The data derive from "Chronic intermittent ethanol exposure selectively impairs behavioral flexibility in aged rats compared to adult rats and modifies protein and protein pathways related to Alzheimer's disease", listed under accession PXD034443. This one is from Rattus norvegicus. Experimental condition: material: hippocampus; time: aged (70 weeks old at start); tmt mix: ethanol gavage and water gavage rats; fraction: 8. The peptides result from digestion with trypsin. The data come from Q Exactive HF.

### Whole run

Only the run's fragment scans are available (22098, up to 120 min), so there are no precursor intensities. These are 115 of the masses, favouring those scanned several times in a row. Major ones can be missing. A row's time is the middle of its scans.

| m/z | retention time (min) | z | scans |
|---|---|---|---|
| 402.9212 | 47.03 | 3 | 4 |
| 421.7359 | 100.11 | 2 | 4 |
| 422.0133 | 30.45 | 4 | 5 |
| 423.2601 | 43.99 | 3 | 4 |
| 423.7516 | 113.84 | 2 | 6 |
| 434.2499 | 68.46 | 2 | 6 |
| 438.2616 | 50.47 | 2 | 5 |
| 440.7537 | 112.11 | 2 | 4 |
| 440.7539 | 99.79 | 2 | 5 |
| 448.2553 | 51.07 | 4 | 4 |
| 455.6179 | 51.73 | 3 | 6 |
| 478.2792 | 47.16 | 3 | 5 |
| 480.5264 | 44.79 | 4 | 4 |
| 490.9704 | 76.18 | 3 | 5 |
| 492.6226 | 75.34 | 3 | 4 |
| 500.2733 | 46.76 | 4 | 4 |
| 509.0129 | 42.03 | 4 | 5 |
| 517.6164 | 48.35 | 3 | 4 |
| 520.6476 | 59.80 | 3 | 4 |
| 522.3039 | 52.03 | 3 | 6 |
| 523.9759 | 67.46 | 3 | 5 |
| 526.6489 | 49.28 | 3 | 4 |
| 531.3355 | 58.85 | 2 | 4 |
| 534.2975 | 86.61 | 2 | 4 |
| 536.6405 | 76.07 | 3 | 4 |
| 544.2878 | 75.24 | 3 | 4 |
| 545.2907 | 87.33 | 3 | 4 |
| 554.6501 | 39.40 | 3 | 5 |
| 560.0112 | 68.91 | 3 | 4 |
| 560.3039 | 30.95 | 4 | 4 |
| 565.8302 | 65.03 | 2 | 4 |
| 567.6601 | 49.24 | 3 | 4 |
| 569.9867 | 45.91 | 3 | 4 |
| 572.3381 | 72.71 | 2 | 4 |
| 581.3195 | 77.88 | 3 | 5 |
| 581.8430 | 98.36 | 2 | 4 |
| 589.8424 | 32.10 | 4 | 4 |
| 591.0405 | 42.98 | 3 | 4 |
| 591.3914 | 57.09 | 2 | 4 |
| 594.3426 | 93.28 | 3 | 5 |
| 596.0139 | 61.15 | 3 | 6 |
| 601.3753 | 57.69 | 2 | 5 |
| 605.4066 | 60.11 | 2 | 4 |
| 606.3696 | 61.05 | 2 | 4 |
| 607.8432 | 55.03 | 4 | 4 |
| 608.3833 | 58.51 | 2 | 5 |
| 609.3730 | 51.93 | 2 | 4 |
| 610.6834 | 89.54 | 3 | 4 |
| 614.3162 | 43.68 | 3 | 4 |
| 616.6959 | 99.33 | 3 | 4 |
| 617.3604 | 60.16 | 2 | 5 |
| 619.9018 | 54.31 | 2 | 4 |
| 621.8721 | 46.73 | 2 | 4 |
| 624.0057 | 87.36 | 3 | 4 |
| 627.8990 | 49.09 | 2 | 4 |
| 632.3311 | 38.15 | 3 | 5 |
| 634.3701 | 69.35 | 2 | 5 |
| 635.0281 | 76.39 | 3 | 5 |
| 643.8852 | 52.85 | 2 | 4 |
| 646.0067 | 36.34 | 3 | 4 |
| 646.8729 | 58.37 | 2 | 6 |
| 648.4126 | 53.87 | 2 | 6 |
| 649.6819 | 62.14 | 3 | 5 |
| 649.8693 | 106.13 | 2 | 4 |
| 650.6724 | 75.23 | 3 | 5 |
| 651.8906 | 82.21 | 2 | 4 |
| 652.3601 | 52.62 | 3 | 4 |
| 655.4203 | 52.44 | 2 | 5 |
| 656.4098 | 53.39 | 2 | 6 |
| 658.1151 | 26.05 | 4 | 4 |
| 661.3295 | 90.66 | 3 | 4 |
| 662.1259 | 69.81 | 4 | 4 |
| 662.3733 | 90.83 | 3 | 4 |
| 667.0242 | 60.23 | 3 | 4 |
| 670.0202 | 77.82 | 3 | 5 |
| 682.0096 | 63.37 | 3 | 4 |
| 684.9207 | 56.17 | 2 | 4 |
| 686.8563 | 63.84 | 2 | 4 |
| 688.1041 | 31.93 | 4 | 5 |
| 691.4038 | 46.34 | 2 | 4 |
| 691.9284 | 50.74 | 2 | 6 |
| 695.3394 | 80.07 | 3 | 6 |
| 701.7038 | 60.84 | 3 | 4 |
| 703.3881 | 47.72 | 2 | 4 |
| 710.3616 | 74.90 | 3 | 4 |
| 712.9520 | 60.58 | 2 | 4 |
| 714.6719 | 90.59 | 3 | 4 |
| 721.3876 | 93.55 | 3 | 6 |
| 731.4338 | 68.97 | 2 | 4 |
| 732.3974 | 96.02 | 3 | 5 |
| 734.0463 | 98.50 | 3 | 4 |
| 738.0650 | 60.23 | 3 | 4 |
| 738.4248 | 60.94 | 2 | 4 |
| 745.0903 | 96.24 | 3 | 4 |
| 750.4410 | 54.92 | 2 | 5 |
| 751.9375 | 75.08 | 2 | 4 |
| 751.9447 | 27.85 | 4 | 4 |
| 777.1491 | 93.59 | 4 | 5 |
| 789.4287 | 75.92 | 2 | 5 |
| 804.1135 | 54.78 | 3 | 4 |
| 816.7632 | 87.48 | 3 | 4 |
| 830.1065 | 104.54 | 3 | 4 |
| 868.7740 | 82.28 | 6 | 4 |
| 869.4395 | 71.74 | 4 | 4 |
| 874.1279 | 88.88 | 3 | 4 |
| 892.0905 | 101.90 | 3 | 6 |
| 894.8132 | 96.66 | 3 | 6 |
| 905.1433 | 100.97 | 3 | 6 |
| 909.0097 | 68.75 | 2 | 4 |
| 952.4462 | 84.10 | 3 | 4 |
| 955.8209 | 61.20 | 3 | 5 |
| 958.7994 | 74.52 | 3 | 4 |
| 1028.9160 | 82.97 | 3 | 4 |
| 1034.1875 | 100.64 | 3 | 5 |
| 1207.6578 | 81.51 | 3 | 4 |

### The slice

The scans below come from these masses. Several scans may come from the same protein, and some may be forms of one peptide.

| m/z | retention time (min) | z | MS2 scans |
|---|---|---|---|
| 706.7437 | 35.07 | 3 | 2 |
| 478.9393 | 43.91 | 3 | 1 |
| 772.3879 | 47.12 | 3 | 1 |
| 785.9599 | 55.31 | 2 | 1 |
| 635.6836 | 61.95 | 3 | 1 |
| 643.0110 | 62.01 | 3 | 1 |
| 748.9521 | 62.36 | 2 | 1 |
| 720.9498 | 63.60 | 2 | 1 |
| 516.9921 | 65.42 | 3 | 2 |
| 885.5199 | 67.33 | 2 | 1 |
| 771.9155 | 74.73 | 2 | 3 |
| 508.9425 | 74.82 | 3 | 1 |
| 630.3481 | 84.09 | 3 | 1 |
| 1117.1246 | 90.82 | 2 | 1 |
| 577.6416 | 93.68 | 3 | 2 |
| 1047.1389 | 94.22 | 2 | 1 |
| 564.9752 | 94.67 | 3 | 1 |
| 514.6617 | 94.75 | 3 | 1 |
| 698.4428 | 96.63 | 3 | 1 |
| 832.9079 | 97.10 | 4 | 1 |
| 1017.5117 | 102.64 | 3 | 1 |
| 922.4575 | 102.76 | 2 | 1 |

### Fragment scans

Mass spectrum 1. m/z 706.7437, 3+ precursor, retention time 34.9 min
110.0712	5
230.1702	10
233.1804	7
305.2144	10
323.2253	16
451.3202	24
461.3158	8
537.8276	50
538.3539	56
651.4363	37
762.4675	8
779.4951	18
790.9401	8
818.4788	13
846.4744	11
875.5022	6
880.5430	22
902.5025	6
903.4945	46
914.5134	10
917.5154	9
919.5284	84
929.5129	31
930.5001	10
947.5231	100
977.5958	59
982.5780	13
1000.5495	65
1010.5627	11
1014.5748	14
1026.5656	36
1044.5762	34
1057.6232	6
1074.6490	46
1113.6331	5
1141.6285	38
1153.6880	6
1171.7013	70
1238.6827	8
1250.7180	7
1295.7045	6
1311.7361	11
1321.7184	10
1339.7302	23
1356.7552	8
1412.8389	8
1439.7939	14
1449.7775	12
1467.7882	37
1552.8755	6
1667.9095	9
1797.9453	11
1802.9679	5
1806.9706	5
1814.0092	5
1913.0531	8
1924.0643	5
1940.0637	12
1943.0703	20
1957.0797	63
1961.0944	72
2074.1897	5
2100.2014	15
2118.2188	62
What each peak is:
947.5231,b6
919.5284,a6
1171.7013,y8
2118.2188,precursor
977.5958,y6
538.3539,y2
537.8276,y7^2
1074.6490,y7
1141.6285,b8
651.4363,y3
1467.7882,b11
1026.5656,b7-18
1044.5762,b7
929.5129,b6-18
451.3202,y1
1339.7302,b10
880.5430,y5
779.4951,y4
1439.7939,a11
818.4788,a5
1449.7775,b11-18
846.4744,b5
1311.7361,a10
930.5001,b6-17
1321.7184,b10-18
305.2144,whole tag
1667.9095,b13
762.4675,y4-17
1238.6827,b9
461.3158,b1
790.9401,b12^2
1153.6880,y8-18
1057.6232,y7-17
1113.6331,a8
Plausible peptides: {"(+304.21)-RPSNSTPPPTQLSK(+304.21)": "99%"}
From: Serine/threonine-protein phosphatase 2A 56 kDa regulatory subunit (Ppp2r5d, A0A8I6A6K6)

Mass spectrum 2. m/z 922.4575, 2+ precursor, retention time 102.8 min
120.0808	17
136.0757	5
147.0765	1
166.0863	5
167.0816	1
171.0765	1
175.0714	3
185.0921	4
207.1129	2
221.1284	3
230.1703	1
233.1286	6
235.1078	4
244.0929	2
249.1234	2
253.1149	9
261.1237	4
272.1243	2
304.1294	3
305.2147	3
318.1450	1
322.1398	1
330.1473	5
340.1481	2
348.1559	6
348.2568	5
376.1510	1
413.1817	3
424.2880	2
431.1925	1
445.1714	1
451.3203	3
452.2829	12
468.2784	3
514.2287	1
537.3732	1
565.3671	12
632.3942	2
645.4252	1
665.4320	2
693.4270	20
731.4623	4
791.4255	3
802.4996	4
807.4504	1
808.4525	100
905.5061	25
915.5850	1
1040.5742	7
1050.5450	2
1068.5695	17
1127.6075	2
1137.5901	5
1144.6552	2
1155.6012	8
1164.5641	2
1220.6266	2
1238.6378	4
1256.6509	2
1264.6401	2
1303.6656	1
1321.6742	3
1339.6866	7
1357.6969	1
What each peak is:
808.4525,b4
905.5061,b5
693.4270,b3
1068.5695,b6
120.0808,Imm-F
565.3671,b2
452.2829,b1
253.1149,y2
1155.6012,b7
1339.6866,b9-18
1040.5742,a6
233.1286,internal PY-28
348.1559,internal PYS
330.1473,internal PYS-18
136.0757,Imm-Y
166.0863,y1
1137.5901,b7-18
1238.6378,b8-18
235.1078,y2-18
261.1237,internal PY
221.1284,internal TF-28
791.4255,b4-17
305.2147,whole tag
175.0714,internal SS
424.2880,a1
1127.6075,a7
665.4320,a3
244.0929,internal QD
340.1481,y3
249.1234,internal TF
1256.6509,b8
1357.6969,b9
376.1510,internal DPY
147.0765,internal SS-28
322.1398,y3-18
537.3732,a2
Plausible peptides: {"(+304.21)-FLQDPYSTTFSSF": "99%"}
From: TBC1 domain family member 17 (Tbc1d17, A6JAS9)

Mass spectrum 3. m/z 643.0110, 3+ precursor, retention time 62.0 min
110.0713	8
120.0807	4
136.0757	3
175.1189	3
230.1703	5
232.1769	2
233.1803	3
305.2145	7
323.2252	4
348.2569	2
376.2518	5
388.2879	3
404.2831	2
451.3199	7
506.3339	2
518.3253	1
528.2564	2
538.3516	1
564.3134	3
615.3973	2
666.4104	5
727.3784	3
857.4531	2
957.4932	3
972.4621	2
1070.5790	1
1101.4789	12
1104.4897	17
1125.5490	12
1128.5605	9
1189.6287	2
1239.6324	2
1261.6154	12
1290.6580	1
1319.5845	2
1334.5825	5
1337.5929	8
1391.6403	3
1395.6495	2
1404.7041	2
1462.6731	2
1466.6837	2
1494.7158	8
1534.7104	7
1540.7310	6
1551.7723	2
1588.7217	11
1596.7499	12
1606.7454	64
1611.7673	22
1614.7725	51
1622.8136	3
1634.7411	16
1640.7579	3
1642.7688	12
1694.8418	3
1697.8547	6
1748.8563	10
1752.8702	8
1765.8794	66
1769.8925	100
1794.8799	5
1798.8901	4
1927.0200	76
What each peak is:
1927.0200,precursor
1261.6154,b9
451.3199,y1
305.2145,whole tag
376.2518,b1
666.4104,y3
120.0807,Imm-F
136.0757,Imm-Y
957.4932,y6
348.2569,a1
1551.7723,y11
1404.7041,y10
857.4531,b5
538.3516,y2
1070.5790,y7
1290.6580,y9
Plausible peptides: {"(+304.21)-AFNGYLGPDQSK(+304.21) and a sodium ion in place of a proton (+21.982 Da), position not fixed by the fragments": "40%"}
From: S-formylglutathione hydrolase (Esd, B0BNE5), if the peptide is right

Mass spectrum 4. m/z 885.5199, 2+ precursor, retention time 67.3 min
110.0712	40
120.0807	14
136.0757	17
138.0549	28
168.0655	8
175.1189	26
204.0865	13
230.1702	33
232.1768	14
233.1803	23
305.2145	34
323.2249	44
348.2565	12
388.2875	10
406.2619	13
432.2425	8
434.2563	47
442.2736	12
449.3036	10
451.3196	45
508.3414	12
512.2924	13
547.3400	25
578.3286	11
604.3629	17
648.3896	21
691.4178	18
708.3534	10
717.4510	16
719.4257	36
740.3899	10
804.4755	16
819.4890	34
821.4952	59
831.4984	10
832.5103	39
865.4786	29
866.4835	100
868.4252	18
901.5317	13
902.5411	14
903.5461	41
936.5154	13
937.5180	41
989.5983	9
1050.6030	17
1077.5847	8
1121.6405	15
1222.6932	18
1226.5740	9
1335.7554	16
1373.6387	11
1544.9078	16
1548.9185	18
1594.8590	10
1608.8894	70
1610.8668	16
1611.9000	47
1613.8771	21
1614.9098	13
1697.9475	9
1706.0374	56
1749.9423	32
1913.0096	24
What each peak is:
434.2563,b1
451.3196,y1
305.2145,whole tag
547.3400,b2
604.3629,b3
804.4755,b5
717.4510,b4
902.5411,b6 13C
406.2619,a1
901.5317,b6
508.3414,y2
989.5983,y7-64
Plausible peptides: {"(+304.21)-ELGISPIM(+15.99)TGK(+304.21)": "90%"}
From: F-actin monooxygenase (Mical3, A0A8I6A4K7)
Probable co-eluting peptide: (+304.21)-EITALAPSTMK(+304.21) [z=2] - b3 648.3896, b4 719.4257, b5 832.5103, b6 903.5461

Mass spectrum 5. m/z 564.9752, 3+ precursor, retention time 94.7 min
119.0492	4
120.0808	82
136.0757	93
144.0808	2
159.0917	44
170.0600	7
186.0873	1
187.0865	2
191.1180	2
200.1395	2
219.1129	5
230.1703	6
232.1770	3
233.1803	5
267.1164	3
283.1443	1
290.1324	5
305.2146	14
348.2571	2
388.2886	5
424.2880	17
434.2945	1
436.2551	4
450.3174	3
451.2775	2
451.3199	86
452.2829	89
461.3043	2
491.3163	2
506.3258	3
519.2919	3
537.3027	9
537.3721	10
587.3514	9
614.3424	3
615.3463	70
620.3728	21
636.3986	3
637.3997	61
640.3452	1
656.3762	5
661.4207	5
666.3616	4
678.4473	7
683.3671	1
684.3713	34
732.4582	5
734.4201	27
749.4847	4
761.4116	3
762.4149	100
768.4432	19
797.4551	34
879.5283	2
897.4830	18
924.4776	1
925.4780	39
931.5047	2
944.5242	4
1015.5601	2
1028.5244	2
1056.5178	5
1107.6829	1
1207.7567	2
What each peak is:
762.4149,b3
136.0757,Imm-Y
452.2829,b1
451.3199,y1
120.0808,Imm-F
615.3463,b2
637.3997,y2
159.0917,Imm-W
925.4780,b4
734.4201,a3
620.3728,y2-17
768.4432,y3
897.4830,a4
424.2880,a1
305.2146,whole tag
587.3514,a2
1056.5178,b5
931.5047,y4
1028.5244,a5
434.2945,y1-17
Plausible peptides: {"(+304.21)-FYFYMWK(+304.21)": "99%"}
From: Sodium-dependent neutral amino acid transporter SLC6A17 (Slc6a17, P31662)
Probable co-eluting peptide: (+304.21)-MTFLFANLK(+304.21) [z=3] - b2 537.3027, y3 678.4473, b3 684.3713, y4 749.4847, b4 797.4551, b5 944.5242, b6 1015.5601

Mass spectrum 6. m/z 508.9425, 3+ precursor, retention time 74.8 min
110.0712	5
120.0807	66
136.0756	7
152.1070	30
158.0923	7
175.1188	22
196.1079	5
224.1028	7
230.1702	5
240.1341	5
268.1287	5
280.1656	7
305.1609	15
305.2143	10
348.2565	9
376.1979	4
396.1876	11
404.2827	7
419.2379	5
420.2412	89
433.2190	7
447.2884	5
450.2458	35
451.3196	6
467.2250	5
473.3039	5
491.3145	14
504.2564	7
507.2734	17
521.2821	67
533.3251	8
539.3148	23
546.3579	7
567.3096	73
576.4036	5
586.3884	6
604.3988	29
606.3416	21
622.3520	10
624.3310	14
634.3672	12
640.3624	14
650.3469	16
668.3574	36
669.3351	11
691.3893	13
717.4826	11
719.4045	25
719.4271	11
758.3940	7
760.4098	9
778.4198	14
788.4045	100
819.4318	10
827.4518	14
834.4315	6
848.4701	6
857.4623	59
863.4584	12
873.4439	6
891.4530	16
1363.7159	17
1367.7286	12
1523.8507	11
What each peak is:
420.2412,b1
567.3096,b2
521.2821,y5
120.0807,Imm-F
857.4623,y9
668.3574,b3
450.2458,y4
539.3148,a2
175.1188,y1
891.4530,b6
650.3469,b3-18
305.1609,y2-17
640.3624,a3
691.3893,y7
634.3672,y6
863.4584,a6
305.2143,whole tag
760.4098,y8
158.0923,y1-17
224.1028,internal PS(-18.01)G
433.2190,y4-17
504.2564,y5-17
834.4315,b5
873.4439,b6-18
268.1287,internal TPS(-18.01)
240.1341,internal S(-18.01)GI
376.1979,y3-17
Plausible peptides: {"(+304.21)-DFTPS(-18.01)GIAGAFR": "65%"}
From: ATP synthase F(0) complex subunit f, mitochondrial (Atp5mf, D3ZAF6), if the peptide is right

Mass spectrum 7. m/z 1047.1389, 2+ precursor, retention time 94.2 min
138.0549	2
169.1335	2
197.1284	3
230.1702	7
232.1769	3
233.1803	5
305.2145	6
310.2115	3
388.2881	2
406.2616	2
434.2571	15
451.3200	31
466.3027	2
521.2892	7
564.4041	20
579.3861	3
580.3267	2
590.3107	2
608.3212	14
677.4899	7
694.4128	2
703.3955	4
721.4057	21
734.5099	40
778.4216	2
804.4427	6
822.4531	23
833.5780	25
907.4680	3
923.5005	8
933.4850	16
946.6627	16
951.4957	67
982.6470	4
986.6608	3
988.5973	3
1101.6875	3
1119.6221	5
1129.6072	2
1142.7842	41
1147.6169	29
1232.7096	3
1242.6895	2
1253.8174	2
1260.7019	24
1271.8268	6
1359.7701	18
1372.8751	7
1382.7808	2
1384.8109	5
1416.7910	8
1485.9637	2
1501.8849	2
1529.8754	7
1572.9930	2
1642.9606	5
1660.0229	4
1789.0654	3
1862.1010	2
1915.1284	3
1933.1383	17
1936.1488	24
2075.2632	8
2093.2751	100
What each peak is:
2093.2751,precursor
951.4957,b6
1142.7842,y8
734.5099,y4
451.3200,y1
1147.6169,b8
833.5780,y5
1260.7019,b9
822.4531,b5
721.4057,b4
564.4041,y2
1359.7701,b10
933.4850,b6-18
946.6627,y6
434.2571,b1
608.3212,b3
923.5005,a6
1416.7910,b11
677.4899,y3
1372.8751,y10
521.2892,b2
1529.8754,b12
1271.8268,y9
804.4427,b5-18
305.2145,whole tag
1642.9606,b13
1119.6221,a8
703.3955,b4-18
1660.0229,y13
579.3861,internal PVIVGL
310.2115,internal PVI
197.1284,internal PV
1232.7096,a9
406.2616,a1
1485.9637,y11
590.3107,b3-18
1129.6072,b8-18
1501.8849,a12
580.3267,a3
1572.9930,y12
466.3027,internal PVIVG
169.1335,internal PV-28
1253.8174,y9-18
1242.6895,b9-18
Plausible peptides: {"(+304.21)-ESSLTEPVIVGLLK(+304.21)": "99%"}
From: Serine/threonine-protein phosphatase 2A 56 kDa regulatory subunit (Ppp2r5d, A0A8I6A6K6)

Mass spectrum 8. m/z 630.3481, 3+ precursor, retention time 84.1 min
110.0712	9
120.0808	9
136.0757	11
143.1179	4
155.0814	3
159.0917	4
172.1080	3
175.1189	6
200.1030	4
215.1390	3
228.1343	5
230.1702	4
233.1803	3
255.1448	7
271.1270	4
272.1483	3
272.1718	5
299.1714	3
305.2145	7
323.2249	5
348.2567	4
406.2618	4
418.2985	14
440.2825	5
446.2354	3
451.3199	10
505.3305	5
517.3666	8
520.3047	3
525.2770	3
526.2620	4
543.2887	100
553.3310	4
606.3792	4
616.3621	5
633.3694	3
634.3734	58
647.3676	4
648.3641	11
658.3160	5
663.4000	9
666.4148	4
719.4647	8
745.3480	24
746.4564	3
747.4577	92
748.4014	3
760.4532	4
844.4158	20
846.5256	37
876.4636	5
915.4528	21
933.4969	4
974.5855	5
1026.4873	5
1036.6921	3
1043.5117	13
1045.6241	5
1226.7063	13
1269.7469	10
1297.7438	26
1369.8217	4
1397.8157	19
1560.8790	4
What each peak is:
543.2887,y5
747.4577,b4
634.3734,b3
846.5256,b5
745.3480,y7
915.4528,y9
844.4158,y8
418.2985,b1
1043.5117,y10
719.4647,a4
305.2145,whole tag
255.1448,y2-17
175.1189,y1
658.3160,y6
1045.6241,b7
228.1343,internal VQ
1026.4873,y10-17
272.1718,y2
974.5855,b6
616.3621,b3-18
505.3305,b2
200.1030,internal QA
606.3792,a3
526.2620,y5-17
172.1080,internal QA-28
446.2354,y4
525.2770,y5-18
272.1483,y5^2
299.1714,internal VQA
Plausible peptides: {"(+304.21)-LSELVQAVSDPSSPR": "99%"}
From: Tripeptidyl-peptidase 1 (Tpp1, Q9EQV6)

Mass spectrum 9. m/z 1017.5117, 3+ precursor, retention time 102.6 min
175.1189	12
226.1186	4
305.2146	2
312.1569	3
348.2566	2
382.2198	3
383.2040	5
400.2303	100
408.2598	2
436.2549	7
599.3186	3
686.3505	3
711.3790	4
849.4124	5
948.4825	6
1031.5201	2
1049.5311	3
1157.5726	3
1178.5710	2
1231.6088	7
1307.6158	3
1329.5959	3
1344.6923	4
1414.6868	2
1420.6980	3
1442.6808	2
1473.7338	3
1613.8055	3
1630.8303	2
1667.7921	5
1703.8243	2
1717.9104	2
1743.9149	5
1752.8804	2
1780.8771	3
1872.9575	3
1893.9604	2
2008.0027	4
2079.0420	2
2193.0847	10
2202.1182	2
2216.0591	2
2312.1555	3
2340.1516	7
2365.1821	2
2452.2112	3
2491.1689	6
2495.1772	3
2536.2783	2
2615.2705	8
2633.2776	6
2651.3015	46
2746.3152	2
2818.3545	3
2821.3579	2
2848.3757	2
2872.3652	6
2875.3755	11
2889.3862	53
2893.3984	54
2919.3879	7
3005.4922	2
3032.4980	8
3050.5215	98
What each peak is: -
Plausible peptides: no reliable match

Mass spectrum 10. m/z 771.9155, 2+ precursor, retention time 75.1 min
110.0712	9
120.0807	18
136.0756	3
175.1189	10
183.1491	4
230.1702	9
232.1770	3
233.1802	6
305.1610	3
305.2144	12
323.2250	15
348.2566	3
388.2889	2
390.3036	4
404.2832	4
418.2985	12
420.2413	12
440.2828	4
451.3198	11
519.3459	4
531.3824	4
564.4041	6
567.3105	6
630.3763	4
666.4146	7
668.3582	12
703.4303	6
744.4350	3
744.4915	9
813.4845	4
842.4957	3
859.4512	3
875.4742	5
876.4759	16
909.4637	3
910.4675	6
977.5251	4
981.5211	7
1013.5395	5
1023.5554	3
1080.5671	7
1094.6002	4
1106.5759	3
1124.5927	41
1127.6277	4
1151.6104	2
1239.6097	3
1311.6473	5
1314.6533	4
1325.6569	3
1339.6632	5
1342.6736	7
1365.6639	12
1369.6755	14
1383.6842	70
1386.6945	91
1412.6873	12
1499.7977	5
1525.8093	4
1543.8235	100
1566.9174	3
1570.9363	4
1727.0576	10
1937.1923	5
What each peak is:
120.0807,Imm-F
668.3582,b3
420.2413,b1
305.2144,whole tag
175.1189,y1
567.3105,b2
875.4742,y9
305.1610,y2-17
909.4637,b6
Plausible peptides: {"(+304.21)-DFTPSGIAGAFR": "90%"}
From: ATP synthase F(0) complex subunit f, mitochondrial (Atp5mf, D3ZAF6)

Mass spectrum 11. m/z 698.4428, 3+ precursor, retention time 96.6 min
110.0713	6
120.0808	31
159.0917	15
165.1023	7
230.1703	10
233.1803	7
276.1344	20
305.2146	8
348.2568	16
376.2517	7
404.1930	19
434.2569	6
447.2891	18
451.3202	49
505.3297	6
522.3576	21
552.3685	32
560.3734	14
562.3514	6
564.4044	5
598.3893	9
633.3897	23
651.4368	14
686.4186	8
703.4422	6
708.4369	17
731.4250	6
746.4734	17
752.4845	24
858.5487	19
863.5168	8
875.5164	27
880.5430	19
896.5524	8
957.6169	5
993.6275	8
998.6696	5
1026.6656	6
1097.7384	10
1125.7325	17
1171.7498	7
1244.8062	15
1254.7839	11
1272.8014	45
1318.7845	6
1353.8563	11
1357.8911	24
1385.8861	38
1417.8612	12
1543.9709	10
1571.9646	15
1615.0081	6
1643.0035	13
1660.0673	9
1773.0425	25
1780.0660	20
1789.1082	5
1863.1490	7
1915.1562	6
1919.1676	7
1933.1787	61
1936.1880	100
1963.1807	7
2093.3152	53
What each peak is:
2093.3152,precursor
451.3202,y1
1272.8014,b8
1385.8861,b9
120.0808,Imm-F
1357.8911,a9
522.3576,y2
708.4369,y3
1125.7325,b7
159.0917,Imm-W
1244.8062,a8
1571.9646,b10
1643.0035,b11
1254.7839,b8-18
1543.9709,a10
1097.7384,a7
1660.0673,y11
896.5524,b5-17
305.2146,whole tag
686.4186,b3-17
505.3297,y2-17
1026.6656,b6
434.2569,b1
703.4422,b3
1615.0081,a11
998.6696,a6
Plausible peptides: {"(+304.21)-ELRPLLVFIWAK(+304.21)": "99%"}
From: Regulatory associated protein of MTOR, complex 1 (Rptor, D3ZDU2)
Probable co-eluting peptide: (+304.21)-SIGALEVAC(+57.02)GIVM(+15.99)TLVPGRPK(+304.21) [z=4] - b3 562.3514, b4 633.3897, b5 746.4734, y5 858.5487, b6 875.5164, y6 957.6169, y8 1171.7498, y9 1318.7845, y10 1417.8612

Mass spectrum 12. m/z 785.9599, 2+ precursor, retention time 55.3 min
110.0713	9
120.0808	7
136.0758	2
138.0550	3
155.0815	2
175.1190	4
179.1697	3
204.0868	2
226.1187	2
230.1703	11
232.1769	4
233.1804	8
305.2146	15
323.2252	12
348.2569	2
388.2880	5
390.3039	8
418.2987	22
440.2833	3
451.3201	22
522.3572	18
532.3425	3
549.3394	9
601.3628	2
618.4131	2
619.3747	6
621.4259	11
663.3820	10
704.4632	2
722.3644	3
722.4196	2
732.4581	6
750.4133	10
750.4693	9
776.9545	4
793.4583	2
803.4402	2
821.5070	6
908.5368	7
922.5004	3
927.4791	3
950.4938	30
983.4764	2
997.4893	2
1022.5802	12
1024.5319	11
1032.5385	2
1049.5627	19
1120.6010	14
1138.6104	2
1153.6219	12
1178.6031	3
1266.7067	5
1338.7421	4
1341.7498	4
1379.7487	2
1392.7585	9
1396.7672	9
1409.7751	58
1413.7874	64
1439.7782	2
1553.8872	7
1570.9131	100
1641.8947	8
What each peak is:
1570.9131,precursor
950.4938,b6
418.2987,b1
451.3201,y1
1049.5627,b7
522.3572,y2
305.2146,whole tag
1120.6010,b8
1153.6219,y8
1022.5802,y7
621.4259,y3
750.4133,b4
663.3820,b3
750.4693,y4
549.3394,b2
390.3039,a1
908.5368,y6
821.5070,y5
732.4581,y4-18
776.9545,precursor-18^2
922.5004,a6
722.4196,a4
1032.5385,b7-17
803.4402,b5-18
Plausible peptides: {"(+304.21)-LMNSAEVAK(+304.21)": "99%"}
From: Heat shock 70 kDa protein 14 (Hspa14, Q6AYB4)

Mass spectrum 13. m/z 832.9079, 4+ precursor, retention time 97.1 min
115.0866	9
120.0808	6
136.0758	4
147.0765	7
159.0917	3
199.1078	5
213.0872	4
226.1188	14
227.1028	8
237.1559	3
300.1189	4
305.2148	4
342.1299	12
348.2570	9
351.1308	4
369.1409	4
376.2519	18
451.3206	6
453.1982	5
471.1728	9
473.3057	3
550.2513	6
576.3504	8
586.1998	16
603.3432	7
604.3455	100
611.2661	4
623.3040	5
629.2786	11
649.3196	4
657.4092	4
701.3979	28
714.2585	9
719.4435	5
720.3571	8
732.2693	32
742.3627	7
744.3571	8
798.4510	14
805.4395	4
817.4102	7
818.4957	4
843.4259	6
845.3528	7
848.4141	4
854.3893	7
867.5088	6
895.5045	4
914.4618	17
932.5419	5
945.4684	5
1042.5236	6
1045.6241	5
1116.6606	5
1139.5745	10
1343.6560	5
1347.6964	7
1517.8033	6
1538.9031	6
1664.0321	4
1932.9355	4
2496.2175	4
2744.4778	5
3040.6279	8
What each peak is:
604.3455,b3
732.2693,y7
701.3979,b4
376.2519,b1
586.1998,internal PEDED
798.4510,b5
226.1188,internal PQ
342.1299,internal PED
629.2786,internal PDSSLE
714.2585,y7-18
348.2570,a1
471.1728,internal PEDE
576.3504,a3
227.1028,internal PE
1347.6964,b10
147.0765,y2
845.3528,y8
1517.8033,b12
550.2513,internal PPPEE
867.5088,a6
453.1982,internal PPEE
199.1078,internal PE-28
623.3040,internal PPEEVA
300.1189,internal PDS
895.5045,b6
649.3196,internal PPPEEV
213.0872,internal PD
305.2148,whole tag
473.3057,b2
Plausible peptides: {"(+304.21)-APMPPPPPEEVAPQPDSSLEILPEDEDGA": "90%"}
From: TBC1 domain family member 17 (Tbc1d17, A6JAS9)

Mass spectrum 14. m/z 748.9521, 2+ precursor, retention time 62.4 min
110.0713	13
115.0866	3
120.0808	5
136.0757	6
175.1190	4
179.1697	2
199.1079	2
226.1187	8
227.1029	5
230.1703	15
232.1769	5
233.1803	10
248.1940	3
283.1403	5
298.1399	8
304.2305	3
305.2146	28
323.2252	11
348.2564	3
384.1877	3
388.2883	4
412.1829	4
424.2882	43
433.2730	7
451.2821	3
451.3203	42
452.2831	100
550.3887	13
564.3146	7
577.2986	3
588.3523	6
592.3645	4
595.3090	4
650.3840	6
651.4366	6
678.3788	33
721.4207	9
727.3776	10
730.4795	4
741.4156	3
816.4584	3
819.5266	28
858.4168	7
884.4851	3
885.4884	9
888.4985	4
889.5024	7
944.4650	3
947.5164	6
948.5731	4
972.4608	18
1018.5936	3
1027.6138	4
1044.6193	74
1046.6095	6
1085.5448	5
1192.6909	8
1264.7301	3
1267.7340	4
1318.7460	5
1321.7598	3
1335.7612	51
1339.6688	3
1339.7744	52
What each peak is:
452.2831,b1
424.2882,a1
451.3203,y1
678.3788,b3
305.2146,whole tag
819.5266,y5
550.3887,y2
298.1399,internal PEA
947.5164,b6
651.4366,y3
650.3840,a3
120.0808,Imm-F
948.5731,y6
1027.6138,y7-18
595.3090,internal PEAPTV
730.4795,y4-18
Plausible peptides: {"(+304.21)-FPEAPTVK(+304.21)": "99%"}
From: Importin-13 (Ipo13, Q9JM04)

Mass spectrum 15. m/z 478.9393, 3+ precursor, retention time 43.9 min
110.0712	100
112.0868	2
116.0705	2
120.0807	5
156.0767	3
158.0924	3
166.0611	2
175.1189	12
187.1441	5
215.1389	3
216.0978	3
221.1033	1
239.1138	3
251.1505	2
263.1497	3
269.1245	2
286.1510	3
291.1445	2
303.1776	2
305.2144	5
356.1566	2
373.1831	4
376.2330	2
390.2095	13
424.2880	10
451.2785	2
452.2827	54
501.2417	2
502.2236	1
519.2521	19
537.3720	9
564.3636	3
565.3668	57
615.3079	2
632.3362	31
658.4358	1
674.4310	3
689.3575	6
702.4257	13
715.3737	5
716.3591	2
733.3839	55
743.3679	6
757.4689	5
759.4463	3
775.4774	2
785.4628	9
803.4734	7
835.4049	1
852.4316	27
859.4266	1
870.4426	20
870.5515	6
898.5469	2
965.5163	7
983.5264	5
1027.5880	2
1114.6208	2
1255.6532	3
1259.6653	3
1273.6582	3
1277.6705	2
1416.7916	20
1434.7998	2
What each peak is:
110.0712,Imm-H
565.3668,b2
733.3839,y6
452.2827,b1
632.3362,y5
852.4316,y7-18
870.4426,y7
519.2521,y4
390.2095,y3
702.4257,b3
175.1189,y1
424.2880,a1
537.3720,a2
785.4628,b4-18
965.5163,y8-18
803.4734,b4
715.3737,y6-18
305.2144,whole tag
983.5264,y8
187.1441,internal TL-28
120.0807,Imm-F
373.1831,y3-17
158.0924,y1-17
674.4310,a3
286.1510,y2-17
215.1389,internal TL
239.1138,internal HT
216.0978,internal SQ
1434.7998,precursor
1027.5880,b6-18
251.1505,internal IH
501.2417,y4-18
716.3591,y6-17
112.0868,Imm-R-17
1114.6208,b7-18
775.4774,a4
898.5469,b5-18
303.1776,y2
615.3079,y5-17
502.2236,y4-17
221.1033,internal HT-18
Plausible peptides: {"(+304.21)-FIHTLESQR": "99%"}
From: Plexin-B1 (Plxnb1, D3ZDX5)

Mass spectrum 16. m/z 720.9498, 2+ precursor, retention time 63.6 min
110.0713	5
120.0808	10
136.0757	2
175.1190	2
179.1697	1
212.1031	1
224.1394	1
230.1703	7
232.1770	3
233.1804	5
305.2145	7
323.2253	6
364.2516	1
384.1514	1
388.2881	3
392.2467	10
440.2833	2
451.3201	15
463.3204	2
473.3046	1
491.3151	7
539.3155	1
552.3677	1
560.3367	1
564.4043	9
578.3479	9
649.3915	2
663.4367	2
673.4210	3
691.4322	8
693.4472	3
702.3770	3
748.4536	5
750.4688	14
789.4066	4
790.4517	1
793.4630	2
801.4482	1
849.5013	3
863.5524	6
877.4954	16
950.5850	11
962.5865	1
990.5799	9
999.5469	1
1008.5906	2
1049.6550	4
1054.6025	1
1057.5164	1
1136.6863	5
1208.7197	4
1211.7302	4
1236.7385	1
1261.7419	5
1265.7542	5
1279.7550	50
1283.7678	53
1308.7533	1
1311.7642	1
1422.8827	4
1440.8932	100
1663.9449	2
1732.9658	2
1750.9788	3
What each peak is:
1440.8932,precursor
877.4954,b6
451.3201,y1
750.4688,y4
950.5850,y6
392.2467,b1
990.5799,b7
578.3479,b3
564.4043,y2
691.4322,b4
491.3151,b2
305.2145,whole tag
863.5524,y5
748.4536,b5
1049.6550,y7
693.4472,y3
673.4210,b4-18
849.5013,a6
463.3204,a2
663.4367,a4
560.3367,b3-18
473.3046,b2-18
364.2516,a1
962.5865,a7
Plausible peptides: {"(+304.21)-SVSLGELK(+304.21)": "99%"}
From: TBC1 domain family member 17 (Tbc1d17, A6JAS9)

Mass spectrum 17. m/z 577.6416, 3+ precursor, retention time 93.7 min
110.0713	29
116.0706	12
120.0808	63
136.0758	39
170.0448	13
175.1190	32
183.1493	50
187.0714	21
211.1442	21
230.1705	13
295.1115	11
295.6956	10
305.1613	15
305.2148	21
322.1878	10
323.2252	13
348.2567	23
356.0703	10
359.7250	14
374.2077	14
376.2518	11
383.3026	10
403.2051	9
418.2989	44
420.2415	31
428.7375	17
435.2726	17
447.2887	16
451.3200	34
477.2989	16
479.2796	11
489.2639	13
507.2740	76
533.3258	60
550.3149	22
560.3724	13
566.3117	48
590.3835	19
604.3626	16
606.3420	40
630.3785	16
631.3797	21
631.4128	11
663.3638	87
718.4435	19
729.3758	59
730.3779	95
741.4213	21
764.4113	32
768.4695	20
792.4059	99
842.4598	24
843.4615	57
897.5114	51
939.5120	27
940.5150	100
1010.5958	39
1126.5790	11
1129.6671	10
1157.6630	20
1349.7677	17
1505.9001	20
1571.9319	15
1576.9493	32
What each peak is:
792.4059,b5
663.3638,b4
507.2740,b2
120.0808,Imm-F
729.3758,y5
566.3117,y4
606.3420,b3
136.0758,Imm-Y
764.4113,a5
175.1190,y1
420.2415,b1
939.5120,y7
842.4598,y6
305.2148,whole tag
435.2726,y3
305.1613,y2-17
374.2077,internal PLY
489.2639,b2-18
479.2796,a2
322.1878,y2
Plausible peptides: {"(+304.21)-DSVGEPLYMLFR": "99%"}
From: Plexin-B1 (Plxnb1, D3ZDX5)

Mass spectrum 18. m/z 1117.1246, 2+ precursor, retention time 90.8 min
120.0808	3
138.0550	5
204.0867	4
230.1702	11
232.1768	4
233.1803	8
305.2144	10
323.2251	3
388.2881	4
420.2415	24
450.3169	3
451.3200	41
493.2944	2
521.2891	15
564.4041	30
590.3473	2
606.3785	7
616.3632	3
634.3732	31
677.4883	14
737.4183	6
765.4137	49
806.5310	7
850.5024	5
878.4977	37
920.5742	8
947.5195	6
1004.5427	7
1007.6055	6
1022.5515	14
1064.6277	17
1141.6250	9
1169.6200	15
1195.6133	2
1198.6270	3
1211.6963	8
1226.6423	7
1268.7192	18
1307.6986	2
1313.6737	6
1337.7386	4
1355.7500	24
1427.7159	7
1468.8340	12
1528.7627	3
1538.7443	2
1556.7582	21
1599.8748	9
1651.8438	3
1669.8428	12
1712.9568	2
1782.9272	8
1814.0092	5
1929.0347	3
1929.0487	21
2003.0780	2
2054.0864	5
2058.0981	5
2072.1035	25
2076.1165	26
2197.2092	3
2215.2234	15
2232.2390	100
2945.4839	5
What each peak is:
765.4137,b4
451.3200,y1
878.4977,b5
634.3732,b3
564.4041,y2
1355.7500,y10
420.2415,b1
1556.7582,b12
1268.7192,y9
1064.6277,y7
521.2891,b2
1169.6200,b8
677.4883,y3
1022.5515,b7
1669.8428,b13
1468.8340,y11
305.2144,whole tag
1599.8748,y12
1141.6250,a8
1211.6963,y8
1782.9272,b14
920.5742,y5
606.3785,a3
1226.6423,b9
806.5310,y4
1004.5427,b7-18
1427.7159,b11
737.4183,a4
1007.6055,y6
1313.6737,b10
947.5195,b6-18
850.5024,a5
1814.0092,y14
1337.7386,y10-18
1651.8438,b13-18
120.0808,Imm-F
616.3632,b3-18
1528.7627,a12
1712.9568,y13
493.2944,a2
1538.7443,b12-18
Plausible peptides: {"(+304.21)-DTLMLSGFGSNEILK(+304.21)": "99%"}
From: TBC1 domain family member 17 (Tbc1d17, A6JAS9)

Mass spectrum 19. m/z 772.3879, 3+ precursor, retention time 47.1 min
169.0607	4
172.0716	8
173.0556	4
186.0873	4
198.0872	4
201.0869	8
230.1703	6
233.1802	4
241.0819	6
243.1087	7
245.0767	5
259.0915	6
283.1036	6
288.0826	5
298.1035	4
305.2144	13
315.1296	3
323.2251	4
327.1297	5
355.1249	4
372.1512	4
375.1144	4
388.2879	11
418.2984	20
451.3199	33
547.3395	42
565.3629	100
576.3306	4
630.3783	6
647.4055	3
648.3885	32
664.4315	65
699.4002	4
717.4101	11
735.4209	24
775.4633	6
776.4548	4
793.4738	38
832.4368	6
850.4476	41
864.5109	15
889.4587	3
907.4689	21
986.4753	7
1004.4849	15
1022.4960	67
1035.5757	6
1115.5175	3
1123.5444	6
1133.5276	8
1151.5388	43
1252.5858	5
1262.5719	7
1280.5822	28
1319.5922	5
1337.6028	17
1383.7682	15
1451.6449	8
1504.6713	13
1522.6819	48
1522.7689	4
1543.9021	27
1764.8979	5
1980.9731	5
What each peak is:
565.3629,y2
1022.4960,b7
664.4315,y3
1522.6819,b12
1151.5388,b8
547.3395,b2
850.4476,b5
793.4738,y4
451.3199,y1
648.3885,b3
1280.5822,b9
735.4209,b4
907.4689,b6
418.2984,b1
1337.6028,b10
1004.4849,b7-18
864.5109,y5
305.2144,whole tag
1504.6713,b12-18
717.4101,b4-18
1133.5276,b8-18
172.0716,internal GN
201.0869,internal AE
1451.6449,b11
1262.5719,b9-18
243.1087,internal GNA
259.0915,internal EE
832.4368,b5-18
1123.5444,a8
1035.5757,y7
241.0819,internal EE-18
630.3783,b3-18
775.4633,y4-18
245.0767,internal DE
1319.5922,b10-18
288.0826,internal DGD
1252.5858,a9
186.0873,internal NA
372.1512,internal EGNA
776.4548,y4-17
375.1144,internal SDGD
173.0556,internal DG
889.4587,b6-18
647.4055,y3-17
315.1296,internal NAE
Plausible peptides: {"(+304.21)-LETSDGDEEGNAEVNK(+304.21)": "99%"}
From: Transient receptor potential cation channel subfamily V member 2 (Trpv2, Q9WUD2)

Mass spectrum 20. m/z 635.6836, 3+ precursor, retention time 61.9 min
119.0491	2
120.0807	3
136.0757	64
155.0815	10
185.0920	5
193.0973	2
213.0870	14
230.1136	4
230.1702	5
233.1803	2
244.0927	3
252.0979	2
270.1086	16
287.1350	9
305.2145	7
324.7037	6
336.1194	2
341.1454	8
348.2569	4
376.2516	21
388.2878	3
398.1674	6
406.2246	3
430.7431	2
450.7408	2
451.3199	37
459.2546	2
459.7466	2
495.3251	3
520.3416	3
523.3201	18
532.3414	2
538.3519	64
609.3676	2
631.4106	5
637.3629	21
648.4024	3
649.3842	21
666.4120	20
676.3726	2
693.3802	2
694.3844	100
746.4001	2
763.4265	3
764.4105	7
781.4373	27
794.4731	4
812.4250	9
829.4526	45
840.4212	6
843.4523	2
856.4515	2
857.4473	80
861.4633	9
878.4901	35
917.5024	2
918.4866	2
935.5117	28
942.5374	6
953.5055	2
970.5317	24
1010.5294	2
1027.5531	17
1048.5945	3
What each peak is:
694.3844,b4
857.4473,b5
136.0757,Imm-Y
538.3519,y2
829.4526,a5
451.3199,y1
878.4901,y5
935.5117,y6
781.4373,y4
970.5317,b6
649.3842,y3-17
376.2516,b1
637.3629,b3
666.4120,y3
523.3201,b2
1027.5531,b7
270.1086,internal GPD
213.0870,internal PD
155.0815,internal GP
861.4633,y5-17
341.1454,internal PDQ
764.4105,y4-17
305.2145,whole tag
942.5374,a6
398.1674,internal GPDQ
840.4212,b5-17
324.7037,y3-18^2
185.0920,internal PD-28
348.2569,a1
120.0807,Imm-F
244.0927,internal DQ
520.3416,y2-18
495.3251,a2
763.4265,y4-18
648.4024,y3-18
1048.5945,y7
609.3676,a3
459.2546,y6-18^2
459.7466,y6-17^2
430.7431,y5-18^2
953.5055,b6-17
1010.5294,b7-17
676.3726,b4-18
917.5024,y6-18
918.4866,y6-17
Plausible peptides: {"(+304.21)-AFNGYLGPDQSK(+304.21)": "99%"}
From: S-formylglutathione hydrolase (Esd, B0BNE5)

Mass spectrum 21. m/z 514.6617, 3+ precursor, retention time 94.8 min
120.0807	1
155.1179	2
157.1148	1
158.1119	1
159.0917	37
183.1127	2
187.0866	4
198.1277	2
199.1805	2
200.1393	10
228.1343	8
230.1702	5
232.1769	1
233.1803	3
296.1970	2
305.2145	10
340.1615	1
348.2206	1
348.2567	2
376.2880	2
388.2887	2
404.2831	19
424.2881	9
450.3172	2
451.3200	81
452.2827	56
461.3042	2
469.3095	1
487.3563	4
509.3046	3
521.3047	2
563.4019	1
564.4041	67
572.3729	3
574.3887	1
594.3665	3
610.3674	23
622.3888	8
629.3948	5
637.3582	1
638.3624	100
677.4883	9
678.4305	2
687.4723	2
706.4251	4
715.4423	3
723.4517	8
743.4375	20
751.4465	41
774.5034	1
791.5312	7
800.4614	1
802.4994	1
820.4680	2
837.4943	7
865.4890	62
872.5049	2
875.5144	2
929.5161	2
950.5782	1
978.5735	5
What each peak is:
638.3624,b2
451.3200,y1
564.4041,y2
865.4890,b4
452.2827,b1
751.4465,b3
159.0917,Imm-W
610.3674,a2
200.1393,internal IN-28
305.2145,whole tag
424.2881,a1
677.4883,y3
723.4517,a3
228.1343,internal IN
837.4943,a4
791.5312,y4
978.5735,b5
120.0807,Imm-F
950.5782,a5
774.5034,y4-17
Plausible peptides: {"(+304.21)-FWINIIK(+304.21)": "99%"}
From: Plexin-B1 (Plxnb1, D3ZDX5)

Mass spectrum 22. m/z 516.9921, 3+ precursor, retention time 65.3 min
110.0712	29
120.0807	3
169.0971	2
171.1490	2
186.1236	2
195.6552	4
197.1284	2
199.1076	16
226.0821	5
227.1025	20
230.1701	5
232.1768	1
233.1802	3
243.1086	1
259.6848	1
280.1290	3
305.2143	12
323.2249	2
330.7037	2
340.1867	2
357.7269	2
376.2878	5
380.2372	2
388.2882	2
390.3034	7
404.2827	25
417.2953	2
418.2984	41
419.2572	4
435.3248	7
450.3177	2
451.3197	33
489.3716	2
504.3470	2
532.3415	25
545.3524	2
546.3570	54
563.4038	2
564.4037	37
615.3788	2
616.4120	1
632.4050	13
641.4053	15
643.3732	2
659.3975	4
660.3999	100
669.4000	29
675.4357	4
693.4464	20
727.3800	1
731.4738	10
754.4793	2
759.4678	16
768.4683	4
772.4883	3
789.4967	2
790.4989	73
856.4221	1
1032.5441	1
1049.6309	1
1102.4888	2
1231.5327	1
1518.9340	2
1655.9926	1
What each peak is:
660.3999,b3
790.4989,y4
546.3570,b2
418.2984,b1
564.4037,y2
451.3197,y1
227.1025,internal PE
693.4464,y3
199.1076,internal PE-28
759.4678,b4
632.4050,a3
305.2143,whole tag
731.4738,a4
390.3034,a1
675.4357,y3-18
772.4883,y4-18
340.1867,internal PEL
643.3732,b3-17
197.1284,internal VP
243.1086,internal QN
Plausible peptides: {"(+304.21)-LQNVPELK(+304.21)": "99%"}
From: TBC1 domain family member 17 (Tbc1d17, A6JAS9)

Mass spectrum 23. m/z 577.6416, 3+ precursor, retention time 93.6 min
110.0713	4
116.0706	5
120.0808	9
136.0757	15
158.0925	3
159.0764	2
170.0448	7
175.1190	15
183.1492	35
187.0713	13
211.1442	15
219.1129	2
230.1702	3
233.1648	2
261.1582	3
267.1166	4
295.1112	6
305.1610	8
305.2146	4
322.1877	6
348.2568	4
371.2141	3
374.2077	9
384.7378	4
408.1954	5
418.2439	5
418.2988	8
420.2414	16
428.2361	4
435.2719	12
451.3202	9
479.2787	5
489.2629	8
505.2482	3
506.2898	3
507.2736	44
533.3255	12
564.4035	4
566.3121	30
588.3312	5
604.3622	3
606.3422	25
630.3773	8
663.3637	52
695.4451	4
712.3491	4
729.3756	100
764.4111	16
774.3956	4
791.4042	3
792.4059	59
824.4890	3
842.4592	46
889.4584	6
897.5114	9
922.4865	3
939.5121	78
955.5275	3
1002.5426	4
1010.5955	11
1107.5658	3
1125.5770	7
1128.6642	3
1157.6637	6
The same precursor as scan 17 and at about the same time. Recurring here: that scan's b5, y1, y2, y3, y4, y5, y6 and y7.
What each peak is:
729.3756,y5
939.5121,y7
792.4059,b5
663.3637,b4
842.4592,y6
507.2736,b2
183.1492,internal PL-28
566.3121,y4
606.3422,b3
764.4111,a5
420.2414,b1
211.1442,internal PL
136.0757,Imm-Y
175.1190,y1
187.0713,internal GE
435.2719,y3
120.0808,Imm-F
374.2077,internal PLY
305.1610,y2-17
489.2629,b2-18
1125.5770,y9
322.1877,y2
889.4584,b6
295.1112,internal YM
588.3312,b3-18
479.2787,a2
418.2439,y3-17
408.1954,internal LYM
774.3956,b5-18
1002.5426,b7
305.2146,whole tag
267.1166,internal YM-28
712.3491,y5-17
505.2482,internal PLYM
158.0925,y1-17
922.4865,y7-17
1107.5658,y9-18
261.1582,internal LF
159.0764,internal GE-28
233.1648,internal LF-28
Plausible peptides: {"(+304.21)-DSVGEPLYMLFR": "99%"}
From: Plexin-B1 (Plxnb1, D3ZDX5)

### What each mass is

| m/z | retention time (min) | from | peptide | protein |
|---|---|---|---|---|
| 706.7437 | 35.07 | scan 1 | (+304.21)-RPSNSTPPPTQLSK(+304.21) | Ppp2r5d |
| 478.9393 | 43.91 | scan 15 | (+304.21)-FIHTLESQR | Plxnb1 |
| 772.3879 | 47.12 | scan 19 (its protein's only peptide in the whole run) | (+304.21)-LETSDGDEEGNAEVNK(+304.21) | Trpv2 (rests on one peptide) |
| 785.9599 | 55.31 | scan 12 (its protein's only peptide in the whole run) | (+304.21)-LMNSAEVAK(+304.21) | Hspa14 (rests on one peptide) |
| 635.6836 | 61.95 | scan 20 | (+304.21)-AFNGYLGPDQSK(+304.21) | Esd |
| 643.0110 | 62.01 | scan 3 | (+304.21)-AFNGYLGPDQSK(+304.21) and a sodium ion in place of a proton (+21.982 Da), position not fixed by the fragments (only a guess) | Esd, if the peptide is right |
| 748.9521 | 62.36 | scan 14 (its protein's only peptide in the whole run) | (+304.21)-FPEAPTVK(+304.21) | Ipo13 (rests on one peptide) |
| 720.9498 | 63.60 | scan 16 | (+304.21)-SVSLGELK(+304.21) | Tbc1d17 |
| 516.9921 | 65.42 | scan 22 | (+304.21)-LQNVPELK(+304.21) | Tbc1d17 |
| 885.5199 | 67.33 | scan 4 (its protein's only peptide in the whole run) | (+304.21)-ELGISPIM(+15.99)TGK(+304.21) | Mical3 (rests on one peptide) |
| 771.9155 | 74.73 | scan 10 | (+304.21)-DFTPSGIAGAFR | Atp5mf |
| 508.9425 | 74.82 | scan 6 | (+304.21)-DFTPS(-18.01)GIAGAFR (uncertain) | Atp5mf, if the peptide is right |
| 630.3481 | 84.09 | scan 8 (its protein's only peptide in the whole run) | (+304.21)-LSELVQAVSDPSSPR | Tpp1 (rests on one peptide) |
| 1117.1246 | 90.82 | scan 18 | (+304.21)-DTLMLSGFGSNEILK(+304.21) | Tbc1d17 |
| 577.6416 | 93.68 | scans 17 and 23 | (+304.21)-DSVGEPLYMLFR | Plxnb1 |
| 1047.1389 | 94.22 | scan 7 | (+304.21)-ESSLTEPVIVGLLK(+304.21) | Ppp2r5d |
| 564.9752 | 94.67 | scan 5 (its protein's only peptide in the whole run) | (+304.21)-FYFYMWK(+304.21) | Slc6a17 (rests on one peptide) |
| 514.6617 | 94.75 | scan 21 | (+304.21)-FWINIIK(+304.21) | Plxnb1 |
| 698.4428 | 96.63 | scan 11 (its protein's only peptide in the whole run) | (+304.21)-ELRPLLVFIWAK(+304.21) | Rptor (rests on one peptide) |
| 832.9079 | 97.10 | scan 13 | (+304.21)-APMPPPPPEEVAPQPDSSLEILPEDEDGA | Tbc1d17 |
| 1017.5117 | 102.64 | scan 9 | not assigned | - |
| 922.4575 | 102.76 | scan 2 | (+304.21)-FLQDPYSTTFSSF | Tbc1d17 |

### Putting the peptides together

- Scans 1 and 7: 2 peptides of Serine/threonine-protein phosphatase 2A 56 kDa regulatory subunit (Ppp2r5d, A0A8I6A6K6). These scans cover residues 127-140 and 423-436 of its 671 residues.
- Scans 2, 13, 16, 18 and 22: 5 peptides of TBC1 domain family member 17 (Tbc1d17, A6JAS9). These scans cover residues 120-127, 215-227, 297-304, 540-554 and 618-646 of its 646 residues.
- Scans 15, 17, 21 and 23: 3 peptides of Plexin-B1 (Plxnb1, D3ZDX5). These scans cover residues 1605-1613, 1687-1698 and 1971-1977 of its 2121 residues.